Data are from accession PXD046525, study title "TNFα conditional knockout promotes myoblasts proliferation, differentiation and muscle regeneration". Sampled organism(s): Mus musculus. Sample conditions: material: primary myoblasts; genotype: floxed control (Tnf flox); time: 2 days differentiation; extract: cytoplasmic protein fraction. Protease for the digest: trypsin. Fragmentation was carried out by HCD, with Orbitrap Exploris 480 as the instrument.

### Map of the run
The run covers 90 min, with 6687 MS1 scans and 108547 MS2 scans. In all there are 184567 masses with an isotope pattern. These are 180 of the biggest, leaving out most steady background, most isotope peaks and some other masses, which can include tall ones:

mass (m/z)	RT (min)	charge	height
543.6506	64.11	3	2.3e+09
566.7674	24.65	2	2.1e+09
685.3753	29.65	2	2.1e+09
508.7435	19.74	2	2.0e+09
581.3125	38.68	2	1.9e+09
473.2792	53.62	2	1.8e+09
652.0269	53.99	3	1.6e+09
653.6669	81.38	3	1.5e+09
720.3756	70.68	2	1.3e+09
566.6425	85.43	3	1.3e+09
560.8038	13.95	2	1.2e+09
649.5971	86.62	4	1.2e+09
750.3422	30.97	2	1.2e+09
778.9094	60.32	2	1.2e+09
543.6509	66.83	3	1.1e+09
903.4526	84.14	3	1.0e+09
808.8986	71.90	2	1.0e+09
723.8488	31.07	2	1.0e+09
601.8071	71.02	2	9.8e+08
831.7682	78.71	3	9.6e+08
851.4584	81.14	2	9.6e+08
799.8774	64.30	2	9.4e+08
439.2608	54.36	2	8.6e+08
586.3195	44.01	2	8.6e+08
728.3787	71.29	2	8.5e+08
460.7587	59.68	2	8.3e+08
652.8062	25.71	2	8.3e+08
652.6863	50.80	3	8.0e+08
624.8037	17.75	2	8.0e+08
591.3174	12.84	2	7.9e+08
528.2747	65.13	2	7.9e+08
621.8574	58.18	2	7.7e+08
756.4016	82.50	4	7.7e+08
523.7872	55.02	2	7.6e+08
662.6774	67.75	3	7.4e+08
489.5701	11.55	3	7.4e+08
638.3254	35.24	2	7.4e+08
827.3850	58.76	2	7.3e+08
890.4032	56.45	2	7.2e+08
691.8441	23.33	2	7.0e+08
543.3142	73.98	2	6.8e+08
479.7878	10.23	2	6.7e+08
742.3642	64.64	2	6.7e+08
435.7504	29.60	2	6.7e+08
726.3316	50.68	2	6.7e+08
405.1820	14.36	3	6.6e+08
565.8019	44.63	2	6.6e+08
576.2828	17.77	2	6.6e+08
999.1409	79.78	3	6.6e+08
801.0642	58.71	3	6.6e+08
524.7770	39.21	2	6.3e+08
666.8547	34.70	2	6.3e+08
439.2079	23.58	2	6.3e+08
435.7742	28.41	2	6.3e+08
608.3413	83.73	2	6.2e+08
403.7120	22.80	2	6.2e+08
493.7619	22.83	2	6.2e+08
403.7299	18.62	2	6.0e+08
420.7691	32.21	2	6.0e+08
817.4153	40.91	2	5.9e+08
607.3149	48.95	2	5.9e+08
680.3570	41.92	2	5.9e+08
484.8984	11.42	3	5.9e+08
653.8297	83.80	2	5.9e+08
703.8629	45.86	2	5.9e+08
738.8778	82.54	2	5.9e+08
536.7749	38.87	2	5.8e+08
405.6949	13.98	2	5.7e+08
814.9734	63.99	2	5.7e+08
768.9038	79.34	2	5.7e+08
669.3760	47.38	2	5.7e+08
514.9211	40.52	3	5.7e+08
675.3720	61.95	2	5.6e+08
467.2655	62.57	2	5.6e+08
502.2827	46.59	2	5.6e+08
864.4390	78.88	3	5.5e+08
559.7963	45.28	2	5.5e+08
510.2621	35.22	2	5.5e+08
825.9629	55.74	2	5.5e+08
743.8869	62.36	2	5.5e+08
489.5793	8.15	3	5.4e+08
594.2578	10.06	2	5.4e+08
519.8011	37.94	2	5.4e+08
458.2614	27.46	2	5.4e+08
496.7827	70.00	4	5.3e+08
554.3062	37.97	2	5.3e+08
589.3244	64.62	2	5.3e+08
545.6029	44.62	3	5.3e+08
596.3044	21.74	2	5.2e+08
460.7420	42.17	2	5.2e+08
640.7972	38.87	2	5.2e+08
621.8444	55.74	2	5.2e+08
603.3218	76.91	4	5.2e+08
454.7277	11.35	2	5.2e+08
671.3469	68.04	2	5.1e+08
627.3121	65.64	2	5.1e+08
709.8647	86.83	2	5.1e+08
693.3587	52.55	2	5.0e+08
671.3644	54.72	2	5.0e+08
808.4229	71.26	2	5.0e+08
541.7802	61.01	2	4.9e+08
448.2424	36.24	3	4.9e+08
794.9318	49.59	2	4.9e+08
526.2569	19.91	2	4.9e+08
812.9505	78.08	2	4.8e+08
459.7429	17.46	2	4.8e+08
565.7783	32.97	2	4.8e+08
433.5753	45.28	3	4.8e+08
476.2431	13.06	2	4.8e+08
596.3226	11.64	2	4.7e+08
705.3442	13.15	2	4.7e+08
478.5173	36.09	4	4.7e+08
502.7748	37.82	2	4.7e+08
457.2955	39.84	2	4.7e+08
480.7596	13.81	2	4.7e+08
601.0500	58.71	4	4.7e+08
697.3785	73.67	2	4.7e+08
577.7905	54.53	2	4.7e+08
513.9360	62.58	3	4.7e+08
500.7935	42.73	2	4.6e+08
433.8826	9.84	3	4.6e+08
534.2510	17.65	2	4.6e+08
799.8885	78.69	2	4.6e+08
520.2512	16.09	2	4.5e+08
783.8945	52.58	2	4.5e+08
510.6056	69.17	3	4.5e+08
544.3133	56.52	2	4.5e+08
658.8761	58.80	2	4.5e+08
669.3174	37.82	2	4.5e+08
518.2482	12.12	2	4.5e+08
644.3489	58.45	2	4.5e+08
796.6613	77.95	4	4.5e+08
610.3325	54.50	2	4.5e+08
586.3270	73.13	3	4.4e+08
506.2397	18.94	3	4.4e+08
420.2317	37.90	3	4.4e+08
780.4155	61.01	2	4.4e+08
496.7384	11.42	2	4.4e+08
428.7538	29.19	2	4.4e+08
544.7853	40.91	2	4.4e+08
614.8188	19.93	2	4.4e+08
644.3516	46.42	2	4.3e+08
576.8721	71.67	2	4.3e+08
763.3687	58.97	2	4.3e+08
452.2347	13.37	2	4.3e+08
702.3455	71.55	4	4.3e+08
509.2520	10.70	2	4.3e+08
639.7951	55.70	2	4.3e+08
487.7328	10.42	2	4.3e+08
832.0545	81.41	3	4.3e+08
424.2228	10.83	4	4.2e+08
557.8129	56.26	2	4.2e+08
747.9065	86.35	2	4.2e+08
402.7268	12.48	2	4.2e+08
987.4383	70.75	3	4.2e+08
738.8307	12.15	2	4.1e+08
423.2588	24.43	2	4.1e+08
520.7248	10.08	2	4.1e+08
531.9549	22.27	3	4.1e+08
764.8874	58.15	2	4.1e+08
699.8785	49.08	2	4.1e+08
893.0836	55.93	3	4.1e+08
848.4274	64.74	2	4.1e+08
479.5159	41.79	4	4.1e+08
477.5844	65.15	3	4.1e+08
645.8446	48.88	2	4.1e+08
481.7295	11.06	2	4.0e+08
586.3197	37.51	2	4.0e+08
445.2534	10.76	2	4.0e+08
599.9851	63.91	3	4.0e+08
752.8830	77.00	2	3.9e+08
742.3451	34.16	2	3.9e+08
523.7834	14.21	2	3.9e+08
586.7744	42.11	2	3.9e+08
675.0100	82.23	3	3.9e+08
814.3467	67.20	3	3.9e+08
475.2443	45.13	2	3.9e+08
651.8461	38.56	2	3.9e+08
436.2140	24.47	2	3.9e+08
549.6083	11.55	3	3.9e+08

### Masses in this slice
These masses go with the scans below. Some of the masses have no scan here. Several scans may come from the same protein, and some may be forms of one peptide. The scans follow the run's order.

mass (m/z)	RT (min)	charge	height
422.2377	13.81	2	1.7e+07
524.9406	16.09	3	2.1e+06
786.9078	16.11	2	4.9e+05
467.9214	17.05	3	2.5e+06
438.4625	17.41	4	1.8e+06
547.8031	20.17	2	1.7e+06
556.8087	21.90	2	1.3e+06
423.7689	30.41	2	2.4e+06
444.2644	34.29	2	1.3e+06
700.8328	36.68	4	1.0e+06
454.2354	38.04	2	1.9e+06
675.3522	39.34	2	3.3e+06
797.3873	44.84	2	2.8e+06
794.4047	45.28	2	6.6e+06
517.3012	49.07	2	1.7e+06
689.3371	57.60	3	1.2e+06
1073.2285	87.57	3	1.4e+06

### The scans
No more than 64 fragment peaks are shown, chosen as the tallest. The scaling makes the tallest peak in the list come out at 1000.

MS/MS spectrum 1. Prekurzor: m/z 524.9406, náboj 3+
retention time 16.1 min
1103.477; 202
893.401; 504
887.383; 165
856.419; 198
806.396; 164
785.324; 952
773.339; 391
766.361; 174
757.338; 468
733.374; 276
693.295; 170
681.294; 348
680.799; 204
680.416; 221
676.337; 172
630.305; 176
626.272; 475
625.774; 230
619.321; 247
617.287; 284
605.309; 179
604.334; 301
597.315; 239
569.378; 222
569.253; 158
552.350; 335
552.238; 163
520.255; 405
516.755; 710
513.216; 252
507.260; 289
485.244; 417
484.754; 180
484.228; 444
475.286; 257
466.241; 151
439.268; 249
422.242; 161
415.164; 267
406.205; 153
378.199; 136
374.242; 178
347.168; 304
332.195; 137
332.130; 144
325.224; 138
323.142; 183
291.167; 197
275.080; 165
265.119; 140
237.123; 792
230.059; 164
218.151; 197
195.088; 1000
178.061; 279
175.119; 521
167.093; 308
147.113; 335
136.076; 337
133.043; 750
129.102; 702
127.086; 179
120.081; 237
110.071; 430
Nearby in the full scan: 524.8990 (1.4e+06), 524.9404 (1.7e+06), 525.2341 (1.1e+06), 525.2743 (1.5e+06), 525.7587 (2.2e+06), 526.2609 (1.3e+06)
First choice: KPVNLQC(cam)EETGVAK (99%)
Fragment matches: 129.102 (y1-H2O) | 133.043 (immonium C(cam)) | 147.113 (y1) | 218.151 (y2) | 325.224 (b3) | 332.195 (b6-NH3^2+) | 374.242 (y4) | 422.242 (b4-NH3) | 439.268 (b4) | 475.286 (y5) | 485.244 (b8^2+) | 552.350 (b5) | 604.334 (y6) | 680.416 (b6) | 733.374 (y7) | 893.401 (y8)
Likely interfering peptide: GHQFSC(cam)VC(cam)LHGDR/3 at m/z 524.90, with 175.119 (y1) | 195.088 (b2) | 347.168 (y3) | 484.228 (y4) | 597.315 (y5) | 757.338 (y6) | 1103.477 (y9)

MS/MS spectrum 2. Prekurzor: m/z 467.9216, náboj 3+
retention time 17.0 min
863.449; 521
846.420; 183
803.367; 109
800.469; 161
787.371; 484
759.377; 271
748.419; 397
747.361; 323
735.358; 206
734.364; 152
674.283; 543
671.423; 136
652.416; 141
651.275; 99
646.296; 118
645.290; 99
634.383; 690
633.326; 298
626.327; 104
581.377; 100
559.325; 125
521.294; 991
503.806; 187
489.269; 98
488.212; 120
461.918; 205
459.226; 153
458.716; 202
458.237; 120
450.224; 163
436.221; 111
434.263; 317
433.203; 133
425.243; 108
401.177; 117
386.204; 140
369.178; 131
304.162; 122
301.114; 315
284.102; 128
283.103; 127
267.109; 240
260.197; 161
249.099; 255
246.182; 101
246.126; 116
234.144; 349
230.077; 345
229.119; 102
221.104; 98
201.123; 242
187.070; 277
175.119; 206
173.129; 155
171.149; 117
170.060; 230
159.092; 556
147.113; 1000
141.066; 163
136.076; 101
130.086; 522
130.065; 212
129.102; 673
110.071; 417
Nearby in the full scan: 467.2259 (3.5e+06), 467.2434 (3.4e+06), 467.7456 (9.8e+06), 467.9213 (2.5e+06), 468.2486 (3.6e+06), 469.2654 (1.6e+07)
First choice: EHEPSAVAHVVVK (99%)
Fragment matches: 110.071 (immonium H) | 129.102 (y1-H2O) | 130.086 (y1-NH3) | 147.113 (y1) | 173.129 (y3^2+) | 246.182 (y2) | 249.099 (b2-H2O) | 267.109 (b2) | 461.918 (parent-H2O^3+) | 503.806 (y10^2+) | 559.325 (y11-H2O^2+) | 581.377 (y5) | 651.275 (b6) | 652.416 (y6) | 803.367 (b8-H2O)

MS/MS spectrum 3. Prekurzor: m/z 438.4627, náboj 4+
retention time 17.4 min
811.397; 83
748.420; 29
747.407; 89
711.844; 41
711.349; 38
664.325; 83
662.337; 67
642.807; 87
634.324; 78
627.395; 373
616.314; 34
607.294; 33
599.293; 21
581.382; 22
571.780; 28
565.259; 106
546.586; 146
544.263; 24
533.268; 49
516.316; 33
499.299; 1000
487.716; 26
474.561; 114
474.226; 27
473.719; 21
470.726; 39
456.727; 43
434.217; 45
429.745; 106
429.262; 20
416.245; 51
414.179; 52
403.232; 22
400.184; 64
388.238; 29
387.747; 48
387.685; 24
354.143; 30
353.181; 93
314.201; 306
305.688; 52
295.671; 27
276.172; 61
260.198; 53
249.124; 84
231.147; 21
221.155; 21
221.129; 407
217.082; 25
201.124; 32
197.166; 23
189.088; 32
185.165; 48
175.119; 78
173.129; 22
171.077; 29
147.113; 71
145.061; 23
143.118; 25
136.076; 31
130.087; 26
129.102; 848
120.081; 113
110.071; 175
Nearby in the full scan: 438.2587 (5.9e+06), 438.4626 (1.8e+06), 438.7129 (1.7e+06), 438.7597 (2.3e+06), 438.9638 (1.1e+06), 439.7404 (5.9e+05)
First choice: ISEHAAHGHFVMC(cam)VR (99%)
Fragment matches: 110.071 (immonium H) | 120.081 (immonium F) | 173.129 (a2) | 175.119 (y1) | 201.124 (b2) | 354.143 (int SEH) | 434.217 (y3) | 470.726 (b9^2+) | 474.561 (y12^3+) | 544.263 (b10^2+) | 546.586 (y14^3+) | 565.259 (y4) | 571.780 (y9^2+) | 607.294 (y10^2+) | 642.807 (y11^2+) | 664.325 (y5) | 711.349 (y12^2+) | 711.844 (y12^2+ M+1) | 811.397 (y6)

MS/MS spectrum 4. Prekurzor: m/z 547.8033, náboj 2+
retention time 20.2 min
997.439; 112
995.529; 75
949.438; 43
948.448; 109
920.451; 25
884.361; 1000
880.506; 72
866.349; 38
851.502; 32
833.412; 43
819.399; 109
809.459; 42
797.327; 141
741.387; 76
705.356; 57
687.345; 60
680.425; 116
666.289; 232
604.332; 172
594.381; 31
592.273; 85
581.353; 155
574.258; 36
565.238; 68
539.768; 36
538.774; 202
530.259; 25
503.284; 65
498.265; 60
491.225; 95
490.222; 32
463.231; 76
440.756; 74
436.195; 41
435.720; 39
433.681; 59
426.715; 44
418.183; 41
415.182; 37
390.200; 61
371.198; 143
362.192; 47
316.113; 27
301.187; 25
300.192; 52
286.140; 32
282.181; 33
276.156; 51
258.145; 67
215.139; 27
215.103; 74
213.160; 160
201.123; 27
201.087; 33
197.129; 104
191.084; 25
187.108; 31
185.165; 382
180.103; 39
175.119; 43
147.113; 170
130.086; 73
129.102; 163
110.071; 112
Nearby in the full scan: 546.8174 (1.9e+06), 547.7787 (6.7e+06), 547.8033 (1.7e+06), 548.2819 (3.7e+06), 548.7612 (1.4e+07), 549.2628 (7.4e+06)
First choice: VDAEVGHVIR (99%)
Fragment matches: 110.071 (immonium H) | 175.119 (y1) | 187.108 (a2) | 215.103 (b2) | 258.145 (a3) | 286.140 (b3) | 415.182 (b4) | 440.756 (y8^2+) | 498.265 (y9^2+) | 581.353 (y5) | 680.425 (y6) | 809.459 (y7) | 880.506 (y8) | 995.529 (y9)
Likely interfering peptide: VLSMTETC(cam)R/2 at m/z 548.76, with 213.160 (b2) | 300.192 (b3) | 436.195 (y3) | 565.238 (y4) | 666.289 (y5) | 797.327 (y6) | 884.361 (y7) | 997.439 (y8)

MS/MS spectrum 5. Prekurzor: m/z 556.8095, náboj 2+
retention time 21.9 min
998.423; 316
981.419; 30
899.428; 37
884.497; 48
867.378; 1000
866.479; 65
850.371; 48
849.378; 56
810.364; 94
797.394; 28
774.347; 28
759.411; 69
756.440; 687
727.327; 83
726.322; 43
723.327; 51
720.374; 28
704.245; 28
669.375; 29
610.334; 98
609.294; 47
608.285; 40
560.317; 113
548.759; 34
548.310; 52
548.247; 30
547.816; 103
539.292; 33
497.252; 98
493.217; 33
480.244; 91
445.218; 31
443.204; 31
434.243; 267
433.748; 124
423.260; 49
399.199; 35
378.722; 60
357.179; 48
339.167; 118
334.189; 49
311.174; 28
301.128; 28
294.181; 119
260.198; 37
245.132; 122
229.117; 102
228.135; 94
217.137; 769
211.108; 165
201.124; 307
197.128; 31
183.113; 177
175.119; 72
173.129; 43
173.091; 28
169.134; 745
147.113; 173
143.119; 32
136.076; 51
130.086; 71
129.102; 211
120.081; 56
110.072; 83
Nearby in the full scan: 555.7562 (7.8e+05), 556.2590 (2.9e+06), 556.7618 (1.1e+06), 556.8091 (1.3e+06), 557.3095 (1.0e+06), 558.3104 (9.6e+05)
First choice: EVQPVHYLK (99%)
Fragment matches: 110.072 (immonium H) | 129.102 (y1-H2O) | 130.086 (y1-NH3) | 136.076 (immonium Y) | 147.113 (y1) | 201.124 (a2) | 211.108 (b2-H2O) | 229.117 (b2) | 260.198 (y2) | 334.189 (int PVH) | 339.167 (b3-H2O) | 357.179 (b3) | 378.722 (y6^2+) | 423.260 (y3) | 434.243 (y7-NH3^2+) | 497.252 (int PVHY) | 560.317 (y4) | 610.334 (int PVHYL) | 756.440 (y6) | 884.497 (y7)
Likely interfering peptide: LMGSNEGEFK/2 at m/z 556.26, with 245.132 (b2) | 294.181 (y2) | 480.244 (y4) | 723.327 (y6) | 810.364 (y7) | 998.423 (y9)

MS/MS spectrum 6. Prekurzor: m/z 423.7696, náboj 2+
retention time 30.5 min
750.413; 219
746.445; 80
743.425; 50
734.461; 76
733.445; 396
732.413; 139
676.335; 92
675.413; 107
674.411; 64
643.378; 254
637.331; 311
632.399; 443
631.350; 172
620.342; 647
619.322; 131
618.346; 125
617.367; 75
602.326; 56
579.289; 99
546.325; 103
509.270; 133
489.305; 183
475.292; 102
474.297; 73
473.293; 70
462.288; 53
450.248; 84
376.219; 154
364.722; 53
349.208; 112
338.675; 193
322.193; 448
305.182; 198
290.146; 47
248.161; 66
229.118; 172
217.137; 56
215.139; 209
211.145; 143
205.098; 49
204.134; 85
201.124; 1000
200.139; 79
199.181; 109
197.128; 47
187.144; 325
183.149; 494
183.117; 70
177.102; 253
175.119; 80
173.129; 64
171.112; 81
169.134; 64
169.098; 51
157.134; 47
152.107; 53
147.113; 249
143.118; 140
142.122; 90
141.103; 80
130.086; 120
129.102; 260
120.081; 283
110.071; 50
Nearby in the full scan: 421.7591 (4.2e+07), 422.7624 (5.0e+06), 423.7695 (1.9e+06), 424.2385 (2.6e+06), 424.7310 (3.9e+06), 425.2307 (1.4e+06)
First choice: LTGLITTK (99%)
Fragment matches: 129.102 (y1-H2O) | 130.086 (y1-NH3) | 147.113 (y1) | 187.144 (a2) | 197.128 (b2-H2O) | 215.139 (b2) | 248.161 (y2) | 349.208 (y3) | 462.288 (y4) | 632.399 (y6) | 733.445 (y7)

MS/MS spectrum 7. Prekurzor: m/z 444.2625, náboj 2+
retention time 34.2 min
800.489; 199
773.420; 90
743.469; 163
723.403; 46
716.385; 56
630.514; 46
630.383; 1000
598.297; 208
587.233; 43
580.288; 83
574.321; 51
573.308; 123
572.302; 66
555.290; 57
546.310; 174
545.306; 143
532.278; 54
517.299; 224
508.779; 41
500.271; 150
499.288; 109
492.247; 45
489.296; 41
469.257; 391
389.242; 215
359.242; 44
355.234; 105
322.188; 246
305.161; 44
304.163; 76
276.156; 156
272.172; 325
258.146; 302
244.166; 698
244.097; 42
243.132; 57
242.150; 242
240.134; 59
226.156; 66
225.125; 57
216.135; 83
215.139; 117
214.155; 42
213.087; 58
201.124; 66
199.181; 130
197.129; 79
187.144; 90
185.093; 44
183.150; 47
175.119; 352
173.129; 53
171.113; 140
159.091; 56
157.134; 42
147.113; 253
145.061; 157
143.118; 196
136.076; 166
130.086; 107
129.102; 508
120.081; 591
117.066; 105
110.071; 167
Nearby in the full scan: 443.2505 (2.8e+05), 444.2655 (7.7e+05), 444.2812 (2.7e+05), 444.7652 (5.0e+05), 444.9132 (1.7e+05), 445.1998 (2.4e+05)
First choice: SGIIQLEK (99%)
Fragment matches: 117.066 (a2) | 129.102 (y1-H2O) | 130.086 (y1-NH3) | 145.061 (b2) | 147.113 (y1) | 240.134 (b3-H2O) | 258.146 (b3) | 276.156 (y2) | 355.234 (int IIQ) | 389.242 (y3) | 499.288 (b5) | 500.271 (y4-NH3) | 517.299 (y4) | 630.383 (y5) | 723.403 (b7-H2O) | 743.469 (y6) | 800.489 (y7)

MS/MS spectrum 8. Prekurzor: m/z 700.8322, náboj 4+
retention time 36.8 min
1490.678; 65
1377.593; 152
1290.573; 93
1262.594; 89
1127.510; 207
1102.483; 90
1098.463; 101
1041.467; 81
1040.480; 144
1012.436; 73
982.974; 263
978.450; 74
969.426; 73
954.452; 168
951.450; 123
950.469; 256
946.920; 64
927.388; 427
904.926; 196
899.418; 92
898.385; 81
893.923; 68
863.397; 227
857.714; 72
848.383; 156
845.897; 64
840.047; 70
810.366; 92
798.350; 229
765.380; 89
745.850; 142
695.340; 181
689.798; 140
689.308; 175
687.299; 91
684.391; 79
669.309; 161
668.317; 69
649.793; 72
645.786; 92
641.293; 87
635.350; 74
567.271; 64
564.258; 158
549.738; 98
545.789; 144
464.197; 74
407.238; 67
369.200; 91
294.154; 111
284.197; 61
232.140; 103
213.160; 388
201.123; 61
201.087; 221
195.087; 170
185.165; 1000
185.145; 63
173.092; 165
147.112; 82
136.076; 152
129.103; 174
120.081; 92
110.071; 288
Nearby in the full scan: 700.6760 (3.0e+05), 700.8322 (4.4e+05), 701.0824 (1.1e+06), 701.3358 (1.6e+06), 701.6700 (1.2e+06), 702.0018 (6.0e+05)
First choice: VIAADKDEGPNAELSYSIEEGNEHGR (99%)
Fragment matches: 110.071 (immonium H) | 136.076 (immonium Y) | 173.092 (int AE-CO) | 185.165 (a2) | 195.087 (int HG) | 201.087 (int AE) | 201.123 (int LS) | 213.160 (b2) | 232.140 (y2) | 284.197 (b3) | 369.200 (y3) | 464.197 (y8^2+) | 564.258 (y10^2+) | 645.786 (y11^2+) | 669.309 (y6) | 689.308 (y12^2+) | 745.850 (y13^2+) | 798.350 (y7) | 810.366 (y14^2+) | 845.897 (y15^2+) | 863.397 (y24^3+) | 927.388 (y8) | 951.450 (y17^2+) | 1040.480 (y9) | 1127.510 (y10) | 1290.573 (y11) | 1377.593 (y12) | 1490.678 (y13)

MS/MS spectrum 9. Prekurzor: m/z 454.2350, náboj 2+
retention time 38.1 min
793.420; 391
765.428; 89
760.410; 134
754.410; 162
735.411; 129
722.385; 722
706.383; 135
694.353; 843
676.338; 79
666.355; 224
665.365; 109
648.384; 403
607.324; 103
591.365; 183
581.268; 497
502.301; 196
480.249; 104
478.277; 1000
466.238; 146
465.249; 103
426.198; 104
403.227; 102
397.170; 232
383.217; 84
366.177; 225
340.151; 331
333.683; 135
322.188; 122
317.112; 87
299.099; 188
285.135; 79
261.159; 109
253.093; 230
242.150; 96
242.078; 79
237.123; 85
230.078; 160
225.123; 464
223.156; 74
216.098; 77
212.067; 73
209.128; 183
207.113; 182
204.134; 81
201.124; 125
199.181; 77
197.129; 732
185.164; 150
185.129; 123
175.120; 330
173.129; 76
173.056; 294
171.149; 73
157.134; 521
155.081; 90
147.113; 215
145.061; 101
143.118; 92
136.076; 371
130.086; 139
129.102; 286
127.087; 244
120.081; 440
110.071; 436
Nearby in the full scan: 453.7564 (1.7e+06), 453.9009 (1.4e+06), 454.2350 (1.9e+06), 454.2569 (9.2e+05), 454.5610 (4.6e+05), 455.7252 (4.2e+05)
First choice: DGSGIGVFR (99%)
Fragment matches: 120.081 (immonium F) | 145.061 (a2) | 173.056 (b2) | 175.120 (y1) | 242.078 (b3-H2O) | 299.099 (b4-H2O) | 317.112 (b4) | 322.188 (y2) | 478.277 (y4) | 591.365 (y5) | 648.384 (y6) | 735.411 (y7)

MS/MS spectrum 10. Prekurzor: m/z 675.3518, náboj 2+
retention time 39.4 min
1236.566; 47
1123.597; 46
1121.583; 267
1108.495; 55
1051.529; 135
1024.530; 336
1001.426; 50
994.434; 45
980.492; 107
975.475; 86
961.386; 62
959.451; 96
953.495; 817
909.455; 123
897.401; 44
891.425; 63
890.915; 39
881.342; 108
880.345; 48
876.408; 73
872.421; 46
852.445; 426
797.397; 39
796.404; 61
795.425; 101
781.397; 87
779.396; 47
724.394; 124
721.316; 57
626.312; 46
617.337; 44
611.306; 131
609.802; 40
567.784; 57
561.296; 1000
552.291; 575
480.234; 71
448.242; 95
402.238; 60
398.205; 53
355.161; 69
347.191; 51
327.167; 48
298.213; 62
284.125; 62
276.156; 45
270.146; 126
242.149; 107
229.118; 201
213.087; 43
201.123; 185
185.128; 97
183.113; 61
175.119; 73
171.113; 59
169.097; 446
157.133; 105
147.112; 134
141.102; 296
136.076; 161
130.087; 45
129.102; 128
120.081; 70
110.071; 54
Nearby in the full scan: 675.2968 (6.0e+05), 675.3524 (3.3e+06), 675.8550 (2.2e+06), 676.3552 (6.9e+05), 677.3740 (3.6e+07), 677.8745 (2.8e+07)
First choice: LDPATGALYTAEK (99%)
Fragment matches: 129.102 (y1-H2O) | 130.087 (y1-NH3) | 136.076 (immonium Y) | 141.102 (int PA-CO) | 147.112 (y1) | 157.133 (int AL-CO) | 169.097 (int PA) | 185.128 (int AL) | 201.123 (a2) | 213.087 (int DP) | 229.118 (b2) | 242.149 (int GAL) | 270.146 (int PAT) | 276.156 (y2) | 284.125 (int DPA) | 327.167 (int PATG) | 347.191 (y3) | 398.205 (int PATGA) | 448.242 (y4) | 552.291 (y11-H2O^2+) | 561.296 (y11^2+) | 609.802 (y12-H2O^2+) | 611.306 (y5) | 626.312 (b7) | 724.394 (y6) | 795.425 (y7) | 852.445 (y8) | 953.495 (y9) | 1024.530 (y10) | 1121.583 (y11)

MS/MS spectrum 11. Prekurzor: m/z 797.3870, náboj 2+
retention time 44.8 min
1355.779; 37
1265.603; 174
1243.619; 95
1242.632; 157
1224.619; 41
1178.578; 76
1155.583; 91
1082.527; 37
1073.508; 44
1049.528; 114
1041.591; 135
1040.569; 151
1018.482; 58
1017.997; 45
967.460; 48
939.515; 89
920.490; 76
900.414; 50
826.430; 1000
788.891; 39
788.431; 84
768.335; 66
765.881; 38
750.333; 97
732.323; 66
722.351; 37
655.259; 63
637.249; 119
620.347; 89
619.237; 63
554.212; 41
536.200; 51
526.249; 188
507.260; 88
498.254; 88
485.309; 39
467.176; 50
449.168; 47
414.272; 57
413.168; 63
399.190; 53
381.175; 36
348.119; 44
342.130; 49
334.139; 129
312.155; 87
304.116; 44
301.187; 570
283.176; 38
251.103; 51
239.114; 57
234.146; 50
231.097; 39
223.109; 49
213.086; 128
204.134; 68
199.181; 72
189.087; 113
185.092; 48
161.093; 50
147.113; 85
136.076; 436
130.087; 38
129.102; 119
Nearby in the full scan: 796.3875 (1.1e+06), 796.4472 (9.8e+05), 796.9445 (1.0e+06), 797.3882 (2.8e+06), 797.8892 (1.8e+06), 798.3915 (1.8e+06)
First choice: TSYSDTIPEDALPGK (99%)
Fragment matches: 129.102 (y1-H2O) | 130.087 (y1-NH3) | 136.076 (immonium Y) | 147.113 (y1) | 161.093 (a2) | 189.087 (b2) | 204.134 (y2) | 223.109 (int SY-CO) | 251.103 (int SY) | 283.176 (y3-H2O) | 301.187 (y3) | 304.116 (int SDT) | 334.139 (b3-H2O) | 342.130 (int PED) | 413.168 (int PEDA) | 414.272 (y4) | 467.176 (int YSDT) | 485.309 (y5) | 526.249 (int PEDAL) | 536.200 (b5-H2O) | 554.212 (b5) | 637.249 (b6-H2O) | 655.259 (b6) | 750.333 (b7-H2O) | 768.335 (b7) | 826.430 (y8) | 939.515 (y9) | 1040.569 (y10) | 1155.583 (y11) | 1224.619 (y12-H2O) | 1242.632 (y12)
Likely interfering peptide: ETVSEESNVLC(cam)LSK/2 at m/z 797.88, with 231.097 (b2) | 234.146 (y2) | 507.260 (y4) | 620.347 (y5) | 920.490 (y8) | 1049.528 (y9) | 1178.578 (y10) | 1265.603 (y11)

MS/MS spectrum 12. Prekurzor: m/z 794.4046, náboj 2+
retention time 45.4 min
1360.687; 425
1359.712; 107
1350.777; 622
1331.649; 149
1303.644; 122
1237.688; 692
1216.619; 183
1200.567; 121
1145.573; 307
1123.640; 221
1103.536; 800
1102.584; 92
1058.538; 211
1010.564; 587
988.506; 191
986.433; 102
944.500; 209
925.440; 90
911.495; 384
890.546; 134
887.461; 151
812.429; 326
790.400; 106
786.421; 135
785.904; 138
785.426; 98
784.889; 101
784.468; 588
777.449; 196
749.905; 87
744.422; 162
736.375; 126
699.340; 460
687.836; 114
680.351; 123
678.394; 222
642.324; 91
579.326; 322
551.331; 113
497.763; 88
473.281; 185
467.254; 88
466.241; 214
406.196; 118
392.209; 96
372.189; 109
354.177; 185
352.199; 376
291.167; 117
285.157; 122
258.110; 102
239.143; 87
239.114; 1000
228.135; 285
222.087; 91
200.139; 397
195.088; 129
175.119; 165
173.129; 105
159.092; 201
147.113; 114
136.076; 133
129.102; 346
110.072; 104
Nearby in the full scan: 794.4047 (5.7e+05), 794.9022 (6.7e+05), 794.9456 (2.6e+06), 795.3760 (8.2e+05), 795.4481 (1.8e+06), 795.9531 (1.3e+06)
First choice: NLGSIN(deam)TELQDVQR (99%)
Fragment matches: 175.119 (y1) | 200.139 (a2) | 228.135 (b2) | 285.157 (b3) | 354.177 (b4-H2O) | 372.189 (b4) | 887.461 (y7) | 988.506 (y8) | 1103.536 (y9) | 1216.619 (y10) | 1303.644 (y11)

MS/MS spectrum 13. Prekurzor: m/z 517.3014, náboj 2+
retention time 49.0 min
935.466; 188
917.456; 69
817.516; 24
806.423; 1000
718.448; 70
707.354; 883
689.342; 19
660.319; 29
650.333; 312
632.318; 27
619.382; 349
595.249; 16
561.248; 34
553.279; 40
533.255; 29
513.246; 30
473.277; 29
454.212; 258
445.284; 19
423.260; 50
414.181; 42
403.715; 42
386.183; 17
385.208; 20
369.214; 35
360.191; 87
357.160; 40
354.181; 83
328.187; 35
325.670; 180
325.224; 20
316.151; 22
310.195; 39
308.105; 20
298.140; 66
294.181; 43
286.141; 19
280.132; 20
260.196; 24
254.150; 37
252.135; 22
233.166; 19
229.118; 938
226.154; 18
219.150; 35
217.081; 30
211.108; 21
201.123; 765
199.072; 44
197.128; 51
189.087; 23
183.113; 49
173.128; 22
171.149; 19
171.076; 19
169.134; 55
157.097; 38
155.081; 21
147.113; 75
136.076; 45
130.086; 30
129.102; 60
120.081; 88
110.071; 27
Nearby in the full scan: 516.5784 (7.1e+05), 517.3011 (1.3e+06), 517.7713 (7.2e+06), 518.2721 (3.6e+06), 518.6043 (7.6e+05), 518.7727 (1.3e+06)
First choice: ESVVPVYIK (90%)
Fragment matches: 129.102 (y1-H2O) | 130.086 (y1-NH3) | 136.076 (immonium Y) | 147.113 (y1) | 189.087 (a2) | 199.072 (b2-H2O) | 217.081 (b2) | 260.196 (y2) | 298.140 (b3-H2O) | 310.195 (y5^2+) | 316.151 (b3) | 423.260 (y3) | 619.382 (y5) | 718.448 (y6) | 817.516 (y7)
Likely interfering peptide: VEVGPVC(cam)FK/2 at m/z 517.77, with 229.118 (b2) | 294.181 (y2) | 328.187 (b3) | 385.208 (b4) | 454.212 (y3) | 553.279 (y4) | 650.333 (y5) | 707.354 (y6) | 806.423 (y7) | 935.466 (y8)

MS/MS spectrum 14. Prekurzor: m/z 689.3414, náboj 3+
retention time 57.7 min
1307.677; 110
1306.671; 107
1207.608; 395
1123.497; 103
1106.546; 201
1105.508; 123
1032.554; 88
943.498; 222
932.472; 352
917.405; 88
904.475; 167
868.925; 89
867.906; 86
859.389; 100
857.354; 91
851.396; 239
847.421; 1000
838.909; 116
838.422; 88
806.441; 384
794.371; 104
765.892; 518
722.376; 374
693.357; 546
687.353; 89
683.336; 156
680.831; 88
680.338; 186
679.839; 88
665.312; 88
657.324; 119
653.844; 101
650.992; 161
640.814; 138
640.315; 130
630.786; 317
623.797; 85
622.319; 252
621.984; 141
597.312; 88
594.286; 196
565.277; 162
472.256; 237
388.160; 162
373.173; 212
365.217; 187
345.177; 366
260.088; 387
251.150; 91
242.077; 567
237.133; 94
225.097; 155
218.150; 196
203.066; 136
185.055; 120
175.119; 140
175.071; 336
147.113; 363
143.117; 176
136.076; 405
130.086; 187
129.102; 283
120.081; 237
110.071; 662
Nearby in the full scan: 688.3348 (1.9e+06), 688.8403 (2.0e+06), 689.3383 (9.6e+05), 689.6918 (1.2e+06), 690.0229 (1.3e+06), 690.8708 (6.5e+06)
First choice: DSGIYSHVTYHIVNDFAK (99%)
Fragment matches: 110.071 (immonium H) | 120.081 (immonium F) | 129.102 (y1-H2O) | 130.086 (y1-NH3) | 136.076 (immonium Y) | 147.113 (y1) | 175.071 (a2) | 185.055 (b2-H2O) | 203.066 (b2) | 218.150 (y2) | 225.097 (int SH) | 237.133 (int HV) | 242.077 (b3-H2O) | 251.150 (int HI) | 260.088 (b3) | 345.177 (a4) | 365.217 (y3) | 373.173 (b4) | 388.160 (int YSH) | 472.256 (y8^2+) | 594.286 (y5) | 621.984 (y16^3+) | 622.319 (y16^3+ M+1) | 630.786 (b11^2+) | 650.992 (y17^3+) | 653.844 (y11^2+) | 683.336 (parent-H2O^3+) | 693.357 (y6) | 722.376 (y12^2+) | 765.892 (y13^2+) | 806.441 (y7) | 838.422 (y14-H2O^2+) | 838.909 (y14-NH3^2+) | 847.421 (y14^2+) | 851.396 (b15^2+) | 859.389 (b8) | 932.472 (y16^2+) | 943.498 (y8) | 1105.508 (b10-H2O) | 1123.497 (b10) | 1207.608 (y10) | 1306.671 (y11) | 1307.677 (y11 M+1)

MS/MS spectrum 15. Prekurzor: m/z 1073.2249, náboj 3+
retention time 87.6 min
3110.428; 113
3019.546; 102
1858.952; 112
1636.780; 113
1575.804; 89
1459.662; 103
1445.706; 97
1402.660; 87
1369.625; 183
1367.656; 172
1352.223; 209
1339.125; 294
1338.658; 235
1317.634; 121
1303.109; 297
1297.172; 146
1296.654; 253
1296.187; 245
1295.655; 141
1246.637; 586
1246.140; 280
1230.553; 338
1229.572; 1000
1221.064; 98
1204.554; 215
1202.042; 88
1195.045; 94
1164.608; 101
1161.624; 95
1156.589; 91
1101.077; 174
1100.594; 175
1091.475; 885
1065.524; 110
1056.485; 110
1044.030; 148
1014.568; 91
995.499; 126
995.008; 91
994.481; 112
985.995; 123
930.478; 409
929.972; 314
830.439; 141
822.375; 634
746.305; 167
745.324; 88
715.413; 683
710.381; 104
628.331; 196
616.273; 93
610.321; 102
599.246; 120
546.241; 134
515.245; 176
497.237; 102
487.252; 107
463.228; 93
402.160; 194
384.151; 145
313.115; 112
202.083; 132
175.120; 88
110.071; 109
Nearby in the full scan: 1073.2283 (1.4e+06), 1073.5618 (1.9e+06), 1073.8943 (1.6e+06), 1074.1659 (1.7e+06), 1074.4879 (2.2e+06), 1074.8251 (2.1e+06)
First choice: ESNALLVYQIVEPSVHNYFAIDPTTGAIR (99%)
Fragment matches: 110.071 (immonium H) | 175.120 (y1) | 313.115 (b3-H2O) | 384.151 (b4-H2O) | 402.160 (b4) | 487.252 (a5) | 497.237 (b5-H2O) | 515.245 (b5) | 610.321 (b6-H2O) | 628.331 (b6) | 710.381 (b7-NH3) | 715.413 (y7) | 830.439 (y8) | 929.972 (y17^2+) | 930.478 (y17^2+ M+1) | 985.995 (y18-NH3^2+) | 994.481 (y18^2+) | 1014.568 (y10) | 1044.030 (y19^2+) | 1100.594 (y20^2+) | 1161.624 (y11) | 1164.608 (y21^2+) | 1246.140 (y22^2+) | 1246.637 (y22^2+ M+1) | 1295.655 (y23^2+) | 1352.223 (y24^2+) | 1575.804 (y14) | 1858.952 (y17)

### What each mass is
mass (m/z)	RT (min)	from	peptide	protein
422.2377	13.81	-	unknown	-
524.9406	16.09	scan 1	KPVNLQC(cam)EETGVAK	Fat1
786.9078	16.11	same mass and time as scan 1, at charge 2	KPVNLQC(cam)EETGVAK	Fat1
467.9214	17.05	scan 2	EHEPSAVAHVVVK	Fat1
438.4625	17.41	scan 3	ISEHAAHGHFVMC(cam)VR	Fat1
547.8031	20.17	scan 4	VDAEVGHVIR	Fat1
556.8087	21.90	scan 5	EVQPVHYLK	Fat1
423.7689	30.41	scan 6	LTGLITTK	Fat1
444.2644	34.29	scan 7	SGIIQLEK	Fat1
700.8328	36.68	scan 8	VIAADKDEGPNAELSYSIEEGNEHGR	Fat1
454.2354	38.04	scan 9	DGSGIGVFR	Fat1
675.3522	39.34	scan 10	LDPATGALYTAEK	Fat1
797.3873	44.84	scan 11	TSYSDTIPEDALPGK	Fat1
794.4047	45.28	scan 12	NLGSIN(deam)TELQDVQR	Sec22b
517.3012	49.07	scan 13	ESVVPVYIK	Fat1
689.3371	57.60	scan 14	DSGIYSHVTYHIVNDFAK	Fat1
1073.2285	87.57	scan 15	ESNALLVYQIVEPSVHNYFAIDPTTGAIR	Fat1

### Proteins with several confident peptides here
- Scans 1, 2, 3, 4, 5, 6, 7, 8, 9, 10, 11, 13, 14 and 15: 14 peptides of Fat 1 cadherin (Fat1, Q9QXA3). These scans cover residues 669-682, 887-895, 1076-1084, 1276-1301, 1509-1521, 1804-1832, 2058-2070, 2094-2103, 2401-2415, 2522-2539, 2653-2660, 2686-2694, 3028-3042 and 3180-3187 of its 4587 residues.